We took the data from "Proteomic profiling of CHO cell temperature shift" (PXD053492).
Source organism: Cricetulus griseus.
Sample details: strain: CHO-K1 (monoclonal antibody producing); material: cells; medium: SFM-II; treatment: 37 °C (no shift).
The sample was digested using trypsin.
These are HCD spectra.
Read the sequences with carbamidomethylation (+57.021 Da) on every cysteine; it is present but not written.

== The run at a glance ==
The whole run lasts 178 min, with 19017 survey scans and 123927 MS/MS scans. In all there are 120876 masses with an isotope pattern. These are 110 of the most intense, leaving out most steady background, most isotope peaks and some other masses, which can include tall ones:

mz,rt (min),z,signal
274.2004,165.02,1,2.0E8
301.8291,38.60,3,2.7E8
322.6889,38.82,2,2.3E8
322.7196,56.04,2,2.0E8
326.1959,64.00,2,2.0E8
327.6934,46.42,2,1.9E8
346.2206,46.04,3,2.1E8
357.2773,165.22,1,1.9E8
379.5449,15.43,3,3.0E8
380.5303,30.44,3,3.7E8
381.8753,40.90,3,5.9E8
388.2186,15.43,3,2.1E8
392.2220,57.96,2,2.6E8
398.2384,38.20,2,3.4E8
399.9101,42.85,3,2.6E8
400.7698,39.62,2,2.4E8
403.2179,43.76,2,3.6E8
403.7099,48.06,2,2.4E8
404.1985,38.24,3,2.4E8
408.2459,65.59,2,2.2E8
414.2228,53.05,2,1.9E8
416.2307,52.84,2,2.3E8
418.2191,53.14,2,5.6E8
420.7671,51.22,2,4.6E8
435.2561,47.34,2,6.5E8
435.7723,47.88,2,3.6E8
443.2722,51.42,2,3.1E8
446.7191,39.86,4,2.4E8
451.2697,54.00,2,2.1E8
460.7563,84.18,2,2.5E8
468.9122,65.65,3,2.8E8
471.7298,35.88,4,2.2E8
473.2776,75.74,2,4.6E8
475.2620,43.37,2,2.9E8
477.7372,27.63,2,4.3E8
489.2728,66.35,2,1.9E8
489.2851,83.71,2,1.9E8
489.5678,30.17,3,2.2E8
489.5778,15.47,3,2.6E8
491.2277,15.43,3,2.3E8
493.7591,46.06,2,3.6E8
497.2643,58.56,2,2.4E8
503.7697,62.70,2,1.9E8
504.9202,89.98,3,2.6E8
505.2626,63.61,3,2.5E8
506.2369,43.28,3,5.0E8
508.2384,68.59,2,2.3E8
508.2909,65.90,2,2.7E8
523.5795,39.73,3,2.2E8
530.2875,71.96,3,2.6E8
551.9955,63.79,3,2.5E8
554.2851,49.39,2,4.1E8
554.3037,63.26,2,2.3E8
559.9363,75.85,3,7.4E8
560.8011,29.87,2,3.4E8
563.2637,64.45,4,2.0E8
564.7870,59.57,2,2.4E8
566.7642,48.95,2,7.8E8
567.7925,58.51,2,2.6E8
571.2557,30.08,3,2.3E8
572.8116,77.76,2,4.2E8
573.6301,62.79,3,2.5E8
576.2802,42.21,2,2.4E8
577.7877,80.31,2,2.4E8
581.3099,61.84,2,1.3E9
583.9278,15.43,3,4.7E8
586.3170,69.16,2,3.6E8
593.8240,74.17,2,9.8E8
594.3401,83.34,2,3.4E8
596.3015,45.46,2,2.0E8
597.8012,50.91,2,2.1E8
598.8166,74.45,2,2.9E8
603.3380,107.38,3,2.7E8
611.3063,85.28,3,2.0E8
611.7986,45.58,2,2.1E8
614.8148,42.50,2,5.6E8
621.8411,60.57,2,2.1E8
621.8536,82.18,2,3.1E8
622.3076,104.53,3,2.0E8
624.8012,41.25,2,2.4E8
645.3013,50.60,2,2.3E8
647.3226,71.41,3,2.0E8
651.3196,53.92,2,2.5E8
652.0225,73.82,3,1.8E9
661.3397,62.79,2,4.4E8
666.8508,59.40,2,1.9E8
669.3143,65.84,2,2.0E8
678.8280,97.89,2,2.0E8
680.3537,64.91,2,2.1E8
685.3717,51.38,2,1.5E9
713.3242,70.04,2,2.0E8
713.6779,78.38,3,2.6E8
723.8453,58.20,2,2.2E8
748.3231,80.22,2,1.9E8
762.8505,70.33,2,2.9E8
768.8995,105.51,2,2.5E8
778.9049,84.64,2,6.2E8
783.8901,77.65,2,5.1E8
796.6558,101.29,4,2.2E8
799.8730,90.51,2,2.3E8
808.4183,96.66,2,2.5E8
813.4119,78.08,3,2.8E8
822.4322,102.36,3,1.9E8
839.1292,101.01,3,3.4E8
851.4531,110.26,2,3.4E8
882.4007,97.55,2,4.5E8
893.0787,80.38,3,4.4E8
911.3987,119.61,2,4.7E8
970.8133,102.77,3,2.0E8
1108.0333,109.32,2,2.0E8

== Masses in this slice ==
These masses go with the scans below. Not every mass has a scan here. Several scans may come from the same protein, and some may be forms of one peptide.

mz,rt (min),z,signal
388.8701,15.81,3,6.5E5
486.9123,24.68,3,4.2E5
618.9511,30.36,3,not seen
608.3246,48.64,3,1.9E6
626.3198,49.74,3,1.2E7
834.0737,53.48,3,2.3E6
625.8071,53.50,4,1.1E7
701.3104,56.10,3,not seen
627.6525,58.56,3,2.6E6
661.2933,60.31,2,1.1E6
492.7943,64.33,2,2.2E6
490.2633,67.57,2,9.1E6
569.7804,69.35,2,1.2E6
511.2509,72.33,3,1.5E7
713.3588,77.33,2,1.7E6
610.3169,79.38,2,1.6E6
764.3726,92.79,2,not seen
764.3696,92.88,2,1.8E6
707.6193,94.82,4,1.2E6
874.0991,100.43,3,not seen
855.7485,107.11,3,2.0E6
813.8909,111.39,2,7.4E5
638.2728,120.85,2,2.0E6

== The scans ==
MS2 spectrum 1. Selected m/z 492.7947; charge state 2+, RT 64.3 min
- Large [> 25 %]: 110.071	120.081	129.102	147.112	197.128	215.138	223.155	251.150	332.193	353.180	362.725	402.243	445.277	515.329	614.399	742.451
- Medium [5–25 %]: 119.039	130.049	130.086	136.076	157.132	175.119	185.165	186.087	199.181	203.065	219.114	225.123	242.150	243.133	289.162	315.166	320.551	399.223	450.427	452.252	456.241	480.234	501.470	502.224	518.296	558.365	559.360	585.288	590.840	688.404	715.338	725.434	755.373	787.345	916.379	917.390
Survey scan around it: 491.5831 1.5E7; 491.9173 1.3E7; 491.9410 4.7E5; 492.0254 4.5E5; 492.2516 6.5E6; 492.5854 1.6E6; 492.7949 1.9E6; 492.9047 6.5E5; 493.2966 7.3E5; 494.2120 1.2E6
Likeliest peptide: ELQVILNR
Probability correct: 99%
Lower-ranked matches: none
Fragment assignments: 175.12: y1 | 215.14: a2 | 225.12: b2-H2O | 243.13: b2 | 289.16: y2 | 353.18: b3-H2O | 402.24: y3 | 452.25: b4-H2O | 515.33: y4 | 614.40: y5 | 725.43: y6-NH3 | 742.45: y6

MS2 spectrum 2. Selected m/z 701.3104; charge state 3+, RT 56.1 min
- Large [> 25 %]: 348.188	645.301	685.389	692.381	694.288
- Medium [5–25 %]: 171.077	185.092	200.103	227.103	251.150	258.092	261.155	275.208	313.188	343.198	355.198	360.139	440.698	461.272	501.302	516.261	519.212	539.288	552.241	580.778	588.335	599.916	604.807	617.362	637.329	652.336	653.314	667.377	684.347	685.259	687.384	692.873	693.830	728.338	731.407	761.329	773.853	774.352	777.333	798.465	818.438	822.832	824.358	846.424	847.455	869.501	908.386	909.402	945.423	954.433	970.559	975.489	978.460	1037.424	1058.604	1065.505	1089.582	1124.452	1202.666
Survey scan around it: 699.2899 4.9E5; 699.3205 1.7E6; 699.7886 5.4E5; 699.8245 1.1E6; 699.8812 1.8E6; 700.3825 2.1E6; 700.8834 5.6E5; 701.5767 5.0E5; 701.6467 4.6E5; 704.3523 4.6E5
Likeliest peptide: SSSAHFSGFESCSNGVISNK
Probability correct: 99%
Lower-ranked matches: none
Fragment assignments: 261.16: y2 | 348.19: y3 | 461.27: y4 | 519.21: b10(2+) | 617.36: y6 | 731.41: y7 | 761.33: b8 | 818.44: y8 | 908.39: b9 | 978.46: y9 | 1037.42: b10 | 1065.51: y10 | 1124.45: b11

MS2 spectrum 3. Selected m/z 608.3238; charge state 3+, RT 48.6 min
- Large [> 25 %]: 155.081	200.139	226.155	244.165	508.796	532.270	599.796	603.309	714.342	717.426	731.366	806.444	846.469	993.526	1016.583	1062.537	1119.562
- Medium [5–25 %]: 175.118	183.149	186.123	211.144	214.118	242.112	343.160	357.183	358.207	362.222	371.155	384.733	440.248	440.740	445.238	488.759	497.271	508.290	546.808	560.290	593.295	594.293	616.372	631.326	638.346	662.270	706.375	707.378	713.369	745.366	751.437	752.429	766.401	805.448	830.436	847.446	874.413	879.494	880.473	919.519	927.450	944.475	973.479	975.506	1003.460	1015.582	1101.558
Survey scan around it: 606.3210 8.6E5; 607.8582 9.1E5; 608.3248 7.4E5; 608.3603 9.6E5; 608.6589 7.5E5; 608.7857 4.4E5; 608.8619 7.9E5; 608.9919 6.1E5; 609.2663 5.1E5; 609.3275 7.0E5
Likeliest peptide: LPKPDSLQNVQASSNPK
Probability correct: 99%
Lower-ranked matches: none
Fragment assignments: 183.15: a2 | 211.14: b2 | 214.12: y4-H2O(2+) | 226.16: y2-H2O | 244.17: y2 | 357.18: y7-H2O(2+) | 358.21: y3 | 440.25: b8(2+) | 445.24: y4 | 488.76: b9-NH3(2+) | 497.27: b9(2+) | 532.27: y5 | 546.81: b10(2+) | 603.31: y6 | 638.35: b6 | 714.34: y7-NH3 | 731.37: y7 | 751.44: b7 | 830.44: y8 | 879.49: b8 | 927.45: y9-NH3 | 944.48: y9 | 993.53: b9
Likely also present: AKPLVLGPEYK/2 at m/z 607.86, with 200.14: b2 | 593.30: y5 | 706.38: y6 | 805.45: y7 | 1015.58: y9

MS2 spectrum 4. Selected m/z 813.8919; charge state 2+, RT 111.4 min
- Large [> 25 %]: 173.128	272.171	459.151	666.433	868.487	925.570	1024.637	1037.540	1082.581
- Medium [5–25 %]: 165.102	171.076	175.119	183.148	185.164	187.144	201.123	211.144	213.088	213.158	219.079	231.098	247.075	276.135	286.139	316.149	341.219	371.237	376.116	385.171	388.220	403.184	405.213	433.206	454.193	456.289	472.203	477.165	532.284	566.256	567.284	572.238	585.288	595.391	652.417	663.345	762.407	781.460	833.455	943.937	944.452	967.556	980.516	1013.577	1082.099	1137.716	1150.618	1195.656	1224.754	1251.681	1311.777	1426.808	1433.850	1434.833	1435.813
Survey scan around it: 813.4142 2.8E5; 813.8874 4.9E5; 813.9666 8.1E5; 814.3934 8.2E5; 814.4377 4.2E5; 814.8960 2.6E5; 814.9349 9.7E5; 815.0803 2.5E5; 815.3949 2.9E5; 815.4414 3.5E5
Likeliest peptide: DMETIGFAVYEVPR
Probability correct: 99%
Lower-ranked matches: none
Fragment assignments: 175.12: y1 | 219.08: a2 | 247.08: b2 | 272.17: y2 | 276.14: internal GFA | 371.24: y3 | 376.12: b3 | 459.15: b4-H2O | 477.17: b4 | 572.24: b5-H2O | 663.35: y5 | 762.41: y6 | 833.46: y7 | 980.52: y8 | 1037.54: y9 | 1150.62: y10 | 1251.68: y11
Likely also present: SIDSSIVLPLTLGSPK/2 at m/z 813.97, with 201.12: b2 | 316.15: b3 | 388.22: y4 | 403.18: b4 | 925.57: y9 | 1024.64: y10 | 1137.72: y11 | 1224.75: y12 | 1311.78: y13 | 1426.81: y14

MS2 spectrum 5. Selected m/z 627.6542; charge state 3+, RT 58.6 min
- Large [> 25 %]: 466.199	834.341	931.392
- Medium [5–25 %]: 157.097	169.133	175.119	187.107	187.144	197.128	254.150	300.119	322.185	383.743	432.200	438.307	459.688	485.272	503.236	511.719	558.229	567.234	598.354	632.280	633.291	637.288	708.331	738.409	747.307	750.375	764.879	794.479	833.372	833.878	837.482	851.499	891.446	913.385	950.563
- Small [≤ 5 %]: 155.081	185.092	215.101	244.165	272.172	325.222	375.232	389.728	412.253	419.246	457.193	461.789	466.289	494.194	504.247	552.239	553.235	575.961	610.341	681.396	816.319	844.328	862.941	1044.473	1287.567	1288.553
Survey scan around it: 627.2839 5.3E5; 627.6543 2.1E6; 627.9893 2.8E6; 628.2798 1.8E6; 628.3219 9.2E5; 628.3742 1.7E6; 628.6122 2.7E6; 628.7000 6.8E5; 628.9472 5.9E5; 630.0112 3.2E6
Likeliest peptide: VGPVIKDQLPSDEACPR
Probability correct: 99%
Lower-ranked matches: none
Fragment assignments: 155.08: internal GP | 157.10: b2 | 169.13: internal PV-CO | 175.12: y1 | 185.09: internal PS | 197.13: internal PV | 254.15: b3 | 272.17: y2 | 300.12: internal PSD | 419.25: b8(2+) | 432.20: y3 | 438.31: internal PVIK | 457.19: y8-H2O(2+) | 466.20: y8(2+) | 485.27: internal IKDQ | 503.24: y4 | 632.28: y5 | 681.40: internal PVIKDQ | 708.33: y12(2+) | 747.31: y6 | 764.88: y13(2+) | 816.32: y7-H2O | 834.34: y7 | 837.48: b8 | 862.94: y15(2+) | 891.45: y16(2+) | 913.39: y8-H2O | 931.39: y8 | 950.56: b9 | 1044.47: y9 | 1287.57: y11

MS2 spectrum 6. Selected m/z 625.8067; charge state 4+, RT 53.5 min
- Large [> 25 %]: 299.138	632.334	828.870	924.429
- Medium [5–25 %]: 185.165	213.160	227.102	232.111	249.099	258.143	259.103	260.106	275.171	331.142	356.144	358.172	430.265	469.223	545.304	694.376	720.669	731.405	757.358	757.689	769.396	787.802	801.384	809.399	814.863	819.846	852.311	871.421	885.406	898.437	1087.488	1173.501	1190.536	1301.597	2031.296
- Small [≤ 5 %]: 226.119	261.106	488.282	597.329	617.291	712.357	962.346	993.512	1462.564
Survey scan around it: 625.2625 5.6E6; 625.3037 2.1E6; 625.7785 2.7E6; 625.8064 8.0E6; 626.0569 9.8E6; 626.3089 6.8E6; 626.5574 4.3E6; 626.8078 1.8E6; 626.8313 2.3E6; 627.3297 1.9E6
Likeliest peptide: VLQHYQECDKPEELVSGNVQK
Probability correct: 99%
Lower-ranked matches: none
Fragment assignments: 185.17: a2 | 213.16: b2 | 227.10: internal PE | 258.14: y2-NH3 | 259.10: internal SGN | 275.17: y2 | 356.14: internal PEE | 358.17: internal VSGN | 488.28: y4 | 545.30: y5 | 632.33: y6 | 720.67: y18(3+) | 731.41: y7 | 769.40: b6 | 828.87: b13(2+) | 885.41: b14(2+) | 898.44: b7 | 1173.50: b9 | 1301.60: b10

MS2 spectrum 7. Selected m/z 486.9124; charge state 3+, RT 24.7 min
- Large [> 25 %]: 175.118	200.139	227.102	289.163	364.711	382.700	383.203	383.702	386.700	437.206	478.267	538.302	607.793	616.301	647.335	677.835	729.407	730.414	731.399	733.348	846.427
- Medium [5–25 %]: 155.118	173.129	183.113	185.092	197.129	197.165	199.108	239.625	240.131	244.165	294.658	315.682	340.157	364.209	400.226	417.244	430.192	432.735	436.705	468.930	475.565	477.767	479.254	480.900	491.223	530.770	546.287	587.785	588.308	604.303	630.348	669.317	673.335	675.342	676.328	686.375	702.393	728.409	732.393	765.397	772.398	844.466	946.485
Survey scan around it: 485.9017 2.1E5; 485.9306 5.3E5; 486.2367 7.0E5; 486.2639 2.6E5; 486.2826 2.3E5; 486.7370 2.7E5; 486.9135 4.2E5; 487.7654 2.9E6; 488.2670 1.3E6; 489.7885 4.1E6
Likeliest peptide: NLGNNGNKTELER
Probability correct: 99%
Lower-ranked matches: none
Fragment assignments: 175.12: y1 | 200.14: a2 | 417.24: y3 | 530.77: y9(2+) | 546.29: y4 | 587.79: y10(2+) | 607.79: y11-NH3(2+) | 616.30: y11(2+) | 647.34: y5 | 946.49: y8

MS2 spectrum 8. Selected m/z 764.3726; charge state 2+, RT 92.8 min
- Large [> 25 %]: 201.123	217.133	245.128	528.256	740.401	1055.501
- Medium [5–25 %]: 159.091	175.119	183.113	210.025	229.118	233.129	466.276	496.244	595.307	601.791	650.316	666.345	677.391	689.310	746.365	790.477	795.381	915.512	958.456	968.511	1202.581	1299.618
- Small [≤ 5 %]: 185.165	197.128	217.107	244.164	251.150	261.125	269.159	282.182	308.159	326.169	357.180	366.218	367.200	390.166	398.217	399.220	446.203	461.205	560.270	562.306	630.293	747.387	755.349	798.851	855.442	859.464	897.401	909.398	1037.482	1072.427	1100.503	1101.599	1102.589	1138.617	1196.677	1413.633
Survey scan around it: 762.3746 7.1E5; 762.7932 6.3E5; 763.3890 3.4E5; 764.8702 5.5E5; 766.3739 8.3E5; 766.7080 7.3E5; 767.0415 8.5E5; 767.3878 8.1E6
Likeliest peptide: EVPFPYEAVEGYK
Probability correct: 99%
Lower-ranked matches: none
Fragment assignments: 197.13: internal VP | 201.12: a2 | 217.13: internal PF-CO | 229.12: b2 | 233.13: internal PY-CO | 245.13: internal PF | 261.13: internal PY | 308.16: b3-H2O | 326.17: b3 | 367.20: y3 | 390.17: internal PYE | 461.21: internal PYEA | 496.24: y4 | 528.26: y9(2+) | 560.27: internal PYEAV | 595.31: y5 | 601.79: y10(2+) | 650.32: y11(2+) | 666.35: y6 | 689.31: internal PYEAVE | 795.38: y7 | 958.46: y8 | 1037.48: y9-H2O | 1055.50: y9 | 1202.58: y10 | 1299.62: y11

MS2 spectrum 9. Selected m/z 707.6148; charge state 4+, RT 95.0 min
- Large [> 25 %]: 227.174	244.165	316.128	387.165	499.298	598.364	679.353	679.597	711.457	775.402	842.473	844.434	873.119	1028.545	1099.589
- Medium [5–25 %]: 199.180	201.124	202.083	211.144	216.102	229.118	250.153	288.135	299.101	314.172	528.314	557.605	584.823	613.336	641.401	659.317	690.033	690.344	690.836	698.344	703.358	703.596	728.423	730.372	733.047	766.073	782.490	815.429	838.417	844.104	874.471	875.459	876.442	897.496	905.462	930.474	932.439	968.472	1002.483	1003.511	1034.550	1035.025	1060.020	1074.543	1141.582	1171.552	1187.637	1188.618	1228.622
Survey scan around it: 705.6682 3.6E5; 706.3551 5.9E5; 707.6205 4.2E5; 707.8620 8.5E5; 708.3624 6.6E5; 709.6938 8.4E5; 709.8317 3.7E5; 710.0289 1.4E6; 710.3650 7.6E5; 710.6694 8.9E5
Likeliest peptide: LPSSFVEPVRSEMVKDEDALVPQVR
Probability correct: 90%
Lower-ranked matches: none
Fragment assignments: 211.14: b2 | 250.15: y4(2+) | 499.30: y4 | 598.36: y5 | 613.34: b6-H2O | 679.35: y24(4+) | 690.03: y18(3+) | 703.36: precursor-NH3(4+) | 711.46: y6 | 730.37: b13(2+) | 733.05: y19(3+) | 766.07: y20(3+) | 782.49: y7 | 844.10: y22(3+) | 844.43: y22(3+) 13C | 873.12: y23(3+) | 905.46: y24(3+) | 1034.55: y18(2+) | 1141.58: y10
Likely also present: WEAWNSLGNLPK/2 at m/z 707.86, with 244.17: y2 | 316.13: b2 | 387.17: b3 | 528.31: y5 | 641.40: y6 | 842.47: y8 | 1099.59: y10 | 1171.55: b10

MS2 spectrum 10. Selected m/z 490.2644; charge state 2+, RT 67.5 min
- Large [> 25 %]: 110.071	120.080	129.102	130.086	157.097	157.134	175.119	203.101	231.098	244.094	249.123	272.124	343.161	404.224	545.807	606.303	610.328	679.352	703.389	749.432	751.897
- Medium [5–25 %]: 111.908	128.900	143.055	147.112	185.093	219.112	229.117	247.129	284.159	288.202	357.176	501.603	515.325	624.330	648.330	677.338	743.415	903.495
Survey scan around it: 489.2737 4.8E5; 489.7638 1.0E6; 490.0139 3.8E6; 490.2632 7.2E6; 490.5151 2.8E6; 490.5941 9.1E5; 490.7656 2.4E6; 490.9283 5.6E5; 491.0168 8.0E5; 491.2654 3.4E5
Likeliest peptide: TESFINLR
Probability correct: 95%
Lower-ranked matches: none
Fragment assignments: 120.08: immonium F | 175.12: y1 | 203.10: a2 | 231.10: b2 | 288.20: y2 | 515.33: y4 | 749.43: y6

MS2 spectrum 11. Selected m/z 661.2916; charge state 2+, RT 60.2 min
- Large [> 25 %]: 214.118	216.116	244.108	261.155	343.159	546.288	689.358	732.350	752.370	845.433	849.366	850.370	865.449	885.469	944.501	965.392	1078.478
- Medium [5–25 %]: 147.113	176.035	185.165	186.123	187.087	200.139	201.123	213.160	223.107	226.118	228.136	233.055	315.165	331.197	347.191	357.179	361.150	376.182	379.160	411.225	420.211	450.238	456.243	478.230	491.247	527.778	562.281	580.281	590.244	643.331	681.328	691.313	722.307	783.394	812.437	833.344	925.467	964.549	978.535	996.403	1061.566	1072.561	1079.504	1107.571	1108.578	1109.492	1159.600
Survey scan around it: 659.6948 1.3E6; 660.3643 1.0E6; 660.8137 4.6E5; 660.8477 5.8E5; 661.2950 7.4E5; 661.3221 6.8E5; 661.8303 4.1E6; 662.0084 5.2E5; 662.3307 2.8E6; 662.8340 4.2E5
Likeliest peptide: GWLDQCAASGEK
Probability correct: 99%
Lower-ranked matches: none
Fragment assignments: 147.11: y1 | 216.12: a2 | 244.11: b2 | 315.17: y3-H2O | 420.21: y4 | 491.25: y5 | 562.28: y6 | 722.31: y7 | 833.34: y8-NH3 | 850.37: y8 | 965.39: y9 | 1078.48: y10

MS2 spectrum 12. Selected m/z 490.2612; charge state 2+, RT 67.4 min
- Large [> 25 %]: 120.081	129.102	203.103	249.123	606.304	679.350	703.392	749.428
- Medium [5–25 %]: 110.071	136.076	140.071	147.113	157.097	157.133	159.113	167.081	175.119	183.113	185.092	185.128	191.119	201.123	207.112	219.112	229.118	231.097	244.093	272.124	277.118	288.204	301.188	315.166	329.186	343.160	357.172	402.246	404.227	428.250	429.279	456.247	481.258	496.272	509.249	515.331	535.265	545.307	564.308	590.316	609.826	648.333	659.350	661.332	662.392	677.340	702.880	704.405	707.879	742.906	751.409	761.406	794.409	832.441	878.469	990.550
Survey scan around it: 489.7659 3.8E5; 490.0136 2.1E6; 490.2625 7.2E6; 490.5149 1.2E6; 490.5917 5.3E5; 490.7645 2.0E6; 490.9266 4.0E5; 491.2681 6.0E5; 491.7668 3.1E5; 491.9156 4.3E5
The same precursor as scan 10 and at about the same time. Recurring here: scan 10's b2, y1, y2, y4 and y6.
Likeliest peptide: TESFINLR
Probability correct: 99%
Lower-ranked matches: none
Fragment assignments: 120.08: immonium F | 175.12: y1 | 203.10: a2 | 231.10: b2 | 288.20: y2 | 402.25: y3 | 481.26: precursor-H2O(2+) | 515.33: y4 | 662.39: y5 | 749.43: y6 | 878.47: y7
Likely also present: VGDAIPSVEVFEREPGKK/4 at m/z 490.01, with 147.11: y1 | 157.10: b2 | 272.12: b3 | 343.16: b4 | 429.28: y4 | 456.25: b5

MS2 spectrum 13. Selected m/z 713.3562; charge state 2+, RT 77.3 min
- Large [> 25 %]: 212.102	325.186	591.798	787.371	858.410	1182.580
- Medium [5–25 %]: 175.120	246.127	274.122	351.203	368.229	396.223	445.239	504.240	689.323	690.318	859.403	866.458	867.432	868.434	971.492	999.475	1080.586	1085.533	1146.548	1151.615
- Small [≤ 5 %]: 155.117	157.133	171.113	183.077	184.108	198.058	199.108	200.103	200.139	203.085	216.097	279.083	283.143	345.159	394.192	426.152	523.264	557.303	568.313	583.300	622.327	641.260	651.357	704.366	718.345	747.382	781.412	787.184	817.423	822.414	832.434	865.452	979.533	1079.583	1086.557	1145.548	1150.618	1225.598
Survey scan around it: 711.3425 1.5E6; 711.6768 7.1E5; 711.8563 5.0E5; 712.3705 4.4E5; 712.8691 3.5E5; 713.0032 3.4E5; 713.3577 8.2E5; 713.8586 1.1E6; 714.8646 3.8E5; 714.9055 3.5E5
Likeliest peptide: SGVPNLAPWGGGGEK
Probability correct: 99%
Lower-ranked matches: none
Fragment assignments: 184.11: internal PN-CO | 212.10: internal PN | 325.19: internal PNL | 394.19: y8(2+) | 396.22: internal PNLA | 504.24: y6 | 568.31: b6 | 591.80: y12(2+) | 690.32: y7 | 787.37: y8 | 858.41: y9 | 971.49: y10 | 1085.53: y11 | 1182.58: y12
Likely also present: CLATLSQIAYQR/2 at m/z 712.36, with 175.12: y1 | 274.12: b2 | 345.16: b3 | 865.45: y7 | 1079.58: y9 | 1150.62: y10

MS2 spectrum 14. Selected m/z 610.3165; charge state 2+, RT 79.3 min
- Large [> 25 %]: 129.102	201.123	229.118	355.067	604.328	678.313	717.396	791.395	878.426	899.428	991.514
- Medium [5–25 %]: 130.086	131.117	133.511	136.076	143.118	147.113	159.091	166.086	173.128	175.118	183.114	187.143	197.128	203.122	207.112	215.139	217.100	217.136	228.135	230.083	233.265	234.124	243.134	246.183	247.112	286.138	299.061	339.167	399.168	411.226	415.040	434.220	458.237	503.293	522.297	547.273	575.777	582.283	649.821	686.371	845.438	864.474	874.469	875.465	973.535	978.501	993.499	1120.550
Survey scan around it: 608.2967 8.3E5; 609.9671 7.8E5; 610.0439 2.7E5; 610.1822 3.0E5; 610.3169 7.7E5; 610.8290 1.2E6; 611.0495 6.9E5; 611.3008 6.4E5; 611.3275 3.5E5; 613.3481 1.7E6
Likeliest peptide: VELSLMGDEVK
Probability correct: 99%
Lower-ranked matches: none
Fragment assignments: 129.10: y1-H2O | 130.09: y1-NH3 | 147.11: y1 | 201.12: a2 | 229.12: b2 | 246.18: y2 | 411.23: b4-H2O | 547.27: y5 | 678.31: y6 | 791.40: y7 | 878.43: y8 | 991.51: y9 | 1120.55: y10

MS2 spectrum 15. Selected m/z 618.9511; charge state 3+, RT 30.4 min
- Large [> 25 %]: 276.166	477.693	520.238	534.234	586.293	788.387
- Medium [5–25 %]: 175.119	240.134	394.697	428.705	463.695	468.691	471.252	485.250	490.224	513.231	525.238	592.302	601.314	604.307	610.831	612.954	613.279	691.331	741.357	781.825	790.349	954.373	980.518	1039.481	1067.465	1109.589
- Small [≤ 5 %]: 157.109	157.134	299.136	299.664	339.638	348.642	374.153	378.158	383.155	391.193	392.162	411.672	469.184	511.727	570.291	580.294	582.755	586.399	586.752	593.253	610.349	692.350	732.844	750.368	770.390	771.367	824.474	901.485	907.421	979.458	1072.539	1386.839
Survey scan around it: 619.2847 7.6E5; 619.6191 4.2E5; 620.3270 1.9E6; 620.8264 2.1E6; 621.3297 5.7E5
Likeliest peptide: RRS[Phospho]ESSGNLPSNVDTR
Probability correct: 50%
Lower-ranked matches: RRSES[Phospho]SGNLPSNVDTR [35%]; RRSESS[Phospho]GNLPSNVDTR [10%]
The doubt is over which residue is modified.
Fragment assignments (first sequence): 157.11: b2(2+) | 175.12: y1 | 276.17: y2 | 299.14: internal PSN | 339.64: b5-H2O(2+) | 348.64: b5(2+) | 383.16: b6-H2O(2+) | 391.19: y3 | 392.16: b6(2+) | 394.70: y7(2+) | 411.67: b7-H2O(2+) | 428.71: b8-H3PO4(2+) | 468.69: b8-H2O(2+) | 469.18: b8-NH3(2+) | 477.69: b8(2+) | 485.25: b9-H3PO4(2+) | 513.23: internal PSNVD | 525.24: b9-H2O(2+) | 534.23: b9(2+) | 580.29: y11(2+) | 582.76: b10(2+) | 586.29: precursor-H3PO4(3+) | 604.31: y5 | 612.95: precursor-H2O(3+) | 613.28: precursor-NH3(3+) | 691.33: y6 | 732.84: b13(2+) | 741.36: b14-H3PO4(2+) | 770.39: y7-H2O | 771.37: y7-NH3 | 781.83: b14-NH3(2+) | 788.39: y7 | 790.35: b14(2+) | 901.49: y8 | 954.37: b8 | 1067.47: b9 | 1072.54: y10

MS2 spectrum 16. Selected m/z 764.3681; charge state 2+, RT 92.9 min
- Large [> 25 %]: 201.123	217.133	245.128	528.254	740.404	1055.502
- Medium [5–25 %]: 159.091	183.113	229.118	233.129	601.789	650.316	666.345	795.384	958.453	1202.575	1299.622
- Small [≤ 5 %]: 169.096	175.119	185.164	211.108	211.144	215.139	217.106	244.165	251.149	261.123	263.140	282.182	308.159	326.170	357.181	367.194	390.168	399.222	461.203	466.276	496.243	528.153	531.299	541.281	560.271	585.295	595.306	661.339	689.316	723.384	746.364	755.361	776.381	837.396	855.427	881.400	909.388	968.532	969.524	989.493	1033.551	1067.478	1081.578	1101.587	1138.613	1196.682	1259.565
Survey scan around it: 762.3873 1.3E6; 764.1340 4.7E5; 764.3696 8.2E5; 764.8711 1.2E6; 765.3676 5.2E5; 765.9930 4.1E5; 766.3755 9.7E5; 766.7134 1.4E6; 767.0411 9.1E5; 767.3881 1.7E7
Same precursor as scan 8 and at about the same time. Recurring here: scan 8's y7, y8, y9, y9(2+), y10, y10(2+), y11 and y11(2+).
Likeliest peptide: EVPFPYEAVEGYK
Probability correct: 99%
Lower-ranked matches: none
Fragment assignments: 201.12: a2 | 211.11: b2-H2O | 217.13: internal PF-CO | 229.12: b2 | 233.13: internal PY-CO | 245.13: internal PF | 261.12: internal PY | 308.16: b3-H2O | 326.17: b3 | 367.19: y3 | 390.17: internal PYE | 461.20: internal PYEA | 496.24: y4 | 528.25: y9(2+) | 560.27: internal PYEAV | 595.31: y5 | 601.79: y10(2+) | 650.32: y11(2+) | 666.35: y6 | 689.32: internal PYEAVE | 755.36: precursor-H2O(2+) | 795.38: y7 | 958.45: y8 | 1055.50: y9 | 1202.58: y10 | 1299.62: y11

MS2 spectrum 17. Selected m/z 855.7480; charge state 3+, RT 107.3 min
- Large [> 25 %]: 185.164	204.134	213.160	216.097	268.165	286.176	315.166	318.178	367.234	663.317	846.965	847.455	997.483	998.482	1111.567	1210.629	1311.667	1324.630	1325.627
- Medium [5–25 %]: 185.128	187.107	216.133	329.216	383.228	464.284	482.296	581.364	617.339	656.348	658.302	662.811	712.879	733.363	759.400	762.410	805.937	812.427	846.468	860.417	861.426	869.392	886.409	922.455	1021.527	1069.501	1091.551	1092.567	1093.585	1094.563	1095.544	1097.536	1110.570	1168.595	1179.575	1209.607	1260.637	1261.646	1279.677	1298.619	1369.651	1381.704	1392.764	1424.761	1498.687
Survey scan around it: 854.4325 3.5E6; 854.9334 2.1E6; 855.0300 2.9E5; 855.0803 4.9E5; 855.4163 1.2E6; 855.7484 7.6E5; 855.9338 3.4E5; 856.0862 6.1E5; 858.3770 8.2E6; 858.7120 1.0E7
Likeliest peptide: EALENTEVPVGCLMVYNNEVVGK selected as M+1
Probability correct: 85%
Lower-ranked matches: something else [15%]
Fragment assignments: 187.11: y2-NH3 | 204.13: y2 | 286.18: a3 | 658.30: b6 | 759.40: y7 | 869.39: b8-NH3 | 886.41: b8 | 922.46: y8 | 1021.53: y9

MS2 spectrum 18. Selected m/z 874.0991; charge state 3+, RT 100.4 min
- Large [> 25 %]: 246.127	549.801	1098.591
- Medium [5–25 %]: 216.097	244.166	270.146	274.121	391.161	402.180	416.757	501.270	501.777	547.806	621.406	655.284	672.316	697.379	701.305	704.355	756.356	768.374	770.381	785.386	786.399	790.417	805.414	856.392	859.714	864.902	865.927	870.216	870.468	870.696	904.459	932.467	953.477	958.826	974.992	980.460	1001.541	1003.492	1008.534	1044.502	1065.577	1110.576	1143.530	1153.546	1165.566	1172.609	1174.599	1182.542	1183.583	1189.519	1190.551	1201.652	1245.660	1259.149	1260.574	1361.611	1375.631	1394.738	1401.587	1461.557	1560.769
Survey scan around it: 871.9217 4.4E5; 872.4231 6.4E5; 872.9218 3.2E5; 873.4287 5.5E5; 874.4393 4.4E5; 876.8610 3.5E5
Likeliest peptide: CLQNGVLFQDEAFPPVTHSLGYK
Probability correct: 90%
Lower-ranked matches: none
Fragment assignments: 246.13: a2 | 274.12: b2 | 391.16: internal FQD | 402.18: b3 | 501.27: y9(2+) | 549.80: y10(2+) | 655.28: b6-NH3 | 672.32: b6 | 768.37: b7-NH3 | 805.41: y7 | 932.47: b8 | 974.99: y17(2+) | 1001.54: y9 | 1098.59: y10 | 1165.57: y21-NH3(2+) | 1245.66: y11 | 1375.63: b12 | 1560.77: y14

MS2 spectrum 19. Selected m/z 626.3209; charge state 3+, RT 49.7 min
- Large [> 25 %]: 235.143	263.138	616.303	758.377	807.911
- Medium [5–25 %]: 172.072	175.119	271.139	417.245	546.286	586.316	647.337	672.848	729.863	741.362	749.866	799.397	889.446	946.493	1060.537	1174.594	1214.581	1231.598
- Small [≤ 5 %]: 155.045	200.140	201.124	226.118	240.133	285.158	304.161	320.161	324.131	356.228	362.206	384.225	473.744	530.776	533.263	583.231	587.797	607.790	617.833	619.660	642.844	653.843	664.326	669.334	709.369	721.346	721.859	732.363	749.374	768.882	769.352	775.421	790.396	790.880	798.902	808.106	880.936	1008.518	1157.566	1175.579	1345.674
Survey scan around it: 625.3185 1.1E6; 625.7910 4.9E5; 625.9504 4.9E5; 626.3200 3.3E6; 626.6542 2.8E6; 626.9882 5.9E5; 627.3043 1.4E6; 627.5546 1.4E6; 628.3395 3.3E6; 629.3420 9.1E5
Relative to scan 7, the neutral mass is about 418.23 Da heavier. The peaks in common include scan 7's y1, y3, y4, y5, y8, y9(2+), y10(2+) and y11(2+).
Likeliest peptide: VYVGNLGNNGNKTELER
Probability correct: 99%
Lower-ranked matches: none
Fragment assignments: 172.07: internal GN | 175.12: y1 | 235.14: a2 | 263.14: b2 | 271.14: internal VGN | 304.16: y2 | 320.16: internal YVG | 362.21: b3 | 384.23: internal VGNL | 417.25: y3 | 473.74: y8(2+) | 530.78: y9(2+) | 546.29: y4 | 587.80: y10(2+) | 607.79: y11-NH3(2+) | 616.30: y11(2+) | 647.34: y5 | 664.33: y12-NH3(2+) | 672.85: y12(2+) | 721.35: y13-NH3(2+) | 721.86: b14-H2O(2+) | 729.86: y13(2+) | 749.37: y14-H2O(2+) | 749.87: y14-NH3(2+) | 758.38: y14(2+) | 775.42: y6 | 798.90: y15-H2O(2+) | 807.91: y15(2+) | 880.94: y16-NH3(2+) | 889.45: y16(2+) | 946.49: y8 | 1060.54: y9 | 1157.57: y10-NH3 | 1214.58: y11-NH3 | 1231.60: y11

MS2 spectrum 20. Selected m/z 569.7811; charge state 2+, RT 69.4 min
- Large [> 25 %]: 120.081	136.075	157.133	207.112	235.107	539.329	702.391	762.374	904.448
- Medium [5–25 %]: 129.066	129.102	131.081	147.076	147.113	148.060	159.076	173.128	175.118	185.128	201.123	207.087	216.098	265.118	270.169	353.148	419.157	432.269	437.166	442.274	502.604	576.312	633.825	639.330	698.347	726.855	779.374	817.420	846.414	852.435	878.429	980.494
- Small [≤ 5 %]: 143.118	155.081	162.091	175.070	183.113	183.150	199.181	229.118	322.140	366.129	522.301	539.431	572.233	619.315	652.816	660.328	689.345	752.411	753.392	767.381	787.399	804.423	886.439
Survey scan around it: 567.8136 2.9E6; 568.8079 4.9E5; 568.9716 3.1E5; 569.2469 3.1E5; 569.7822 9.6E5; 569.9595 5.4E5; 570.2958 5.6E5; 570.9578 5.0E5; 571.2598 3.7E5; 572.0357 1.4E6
Likeliest peptide: unidentified

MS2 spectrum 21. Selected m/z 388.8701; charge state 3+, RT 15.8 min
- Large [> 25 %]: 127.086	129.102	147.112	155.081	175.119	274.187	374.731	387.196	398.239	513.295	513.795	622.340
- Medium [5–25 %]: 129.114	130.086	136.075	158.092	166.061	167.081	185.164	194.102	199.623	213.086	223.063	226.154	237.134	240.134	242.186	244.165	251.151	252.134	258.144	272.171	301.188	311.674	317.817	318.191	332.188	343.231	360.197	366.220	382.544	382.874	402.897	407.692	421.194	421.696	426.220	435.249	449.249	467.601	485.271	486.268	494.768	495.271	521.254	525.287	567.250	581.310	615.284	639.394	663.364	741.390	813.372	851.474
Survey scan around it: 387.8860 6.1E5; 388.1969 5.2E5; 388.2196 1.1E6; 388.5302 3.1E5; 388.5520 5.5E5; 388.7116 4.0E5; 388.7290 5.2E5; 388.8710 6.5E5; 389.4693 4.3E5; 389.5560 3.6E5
Likeliest peptide: VHSQDLSPGPK
Probability correct: 90%
Lower-ranked matches: none
Fragment assignments: 129.10: y1-H2O | 130.09: y1-NH3 | 147.11: y1 | 199.62: y4(2+) | 226.15: y2-H2O | 237.13: b2 | 244.17: y2 | 301.19: y3 | 398.24: y4 | 485.27: y5 | 567.25: b5

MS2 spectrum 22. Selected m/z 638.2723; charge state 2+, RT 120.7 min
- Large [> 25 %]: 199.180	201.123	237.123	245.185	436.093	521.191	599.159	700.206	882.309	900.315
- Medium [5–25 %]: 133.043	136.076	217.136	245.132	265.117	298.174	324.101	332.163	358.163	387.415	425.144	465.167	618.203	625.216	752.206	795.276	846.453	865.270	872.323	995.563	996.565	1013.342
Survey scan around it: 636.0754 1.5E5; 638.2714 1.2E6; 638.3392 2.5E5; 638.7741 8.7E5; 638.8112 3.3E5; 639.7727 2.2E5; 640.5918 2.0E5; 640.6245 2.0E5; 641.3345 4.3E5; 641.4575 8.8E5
Likeliest peptide: TYCCDLSMLI
Probability correct: 99%
Lower-ranked matches: none
Fragment assignments: 133.04: immonium C(cam) | 136.08: immonium Y | 201.12: internal LS | 217.14: internal ML-CO | 237.12: a2 | 245.13: internal ML | 245.19: y2 | 265.12: b2 | 324.10: internal YC | 332.16: internal LSM | 425.14: b3 | 436.09: internal CCD | 599.16: internal YCCD | 700.21: b5 | 795.28: b6-H2O | 872.32: a7 | 882.31: b7-H2O | 900.32: b7 | 1013.34: b8-H2O

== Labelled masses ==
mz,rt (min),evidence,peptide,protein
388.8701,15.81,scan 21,VHSQDLSPGPK,Rin2
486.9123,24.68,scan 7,NLGNNGNKTELER,Srsf3
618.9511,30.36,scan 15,RRS[Phospho]ESSGNLPSNVDTR (site uncertain),Akap1
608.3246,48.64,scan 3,LPKPDSLQNVQASSNPK,Akap1
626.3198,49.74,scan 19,VYVGNLGNNGNKTELER,Srsf3
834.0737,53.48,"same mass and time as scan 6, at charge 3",VLQHYQECDKPEELVSGNVQK,Mtch2
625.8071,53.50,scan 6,VLQHYQECDKPEELVSGNVQK,Mtch2
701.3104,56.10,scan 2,SSSAHFSGFESCSNGVISNK,RAN binding protein 9 (A0A8C2M4L4)
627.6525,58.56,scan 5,VGPVIKDQLPSDEACPR,Akap1
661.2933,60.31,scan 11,GWLDQCAASGEK,Akap1
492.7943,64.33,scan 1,ELQVILNR,Calpain-1 catalytic subunit (G3ILW1)
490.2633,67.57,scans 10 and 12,TESFINLR,Calpain-1 catalytic subunit (G3ILW1)
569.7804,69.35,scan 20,no label,-
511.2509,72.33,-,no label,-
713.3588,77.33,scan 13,SGVPNLAPWGGGGEK,Akap1
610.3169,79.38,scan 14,VELSLMGDEVK,Akap1
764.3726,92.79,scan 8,EVPFPYEAVEGYK,Akap1
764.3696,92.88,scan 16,EVPFPYEAVEGYK,Akap1
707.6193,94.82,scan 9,LPSSFVEPVRSEMVKDEDALVPQVR,Akap1
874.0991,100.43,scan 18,CLQNGVLFQDEAFPPVTHSLGYK,Calpain-1 catalytic subunit (G3ILW1)
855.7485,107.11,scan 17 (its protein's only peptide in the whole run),EALENTEVPVGCLMVYNNEVVGK selected as M+1,Adat2 (rests on one peptide)
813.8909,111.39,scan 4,DMETIGFAVYEVPR,Calpain-1 catalytic subunit (G3ILW1)
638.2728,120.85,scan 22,TYCCDLSMLI,Mtch2

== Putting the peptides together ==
- Scans 1, 4, 10, 12 and 18: 4 peptides of Calpain-1 catalytic subunit (I79_024883, G3ILW1). These scans cover residues 49-71, 437-450, 473-480 and 564-571 of its 740 residues.
- Scans 3, 5, 8, 9, 11, 13, 14, 15 and 16: 8 peptides of A-kinase anchor protein 1, mitochondrial (Akap1, A0A8C2LIQ2). These scans cover residues 76-92, 126-141, 152-162, 174-186, 198-209, 245-259, 281-305 and 562-578 of its 878 residues.
- Scans 6 and 22: 2 peptides of Mitochondrial carrier homolog 2 (Mtch2, A0A8C2N3N0). These scans cover residues 91-111 and 294-303 of its 303 residues.
- Scans 7 and 19: 2 peptides of Serine/arginine-rich splicing factor 3 (Srsf3, A0A8C2M7D2). These scans cover residues 12-28 of its 164 residues.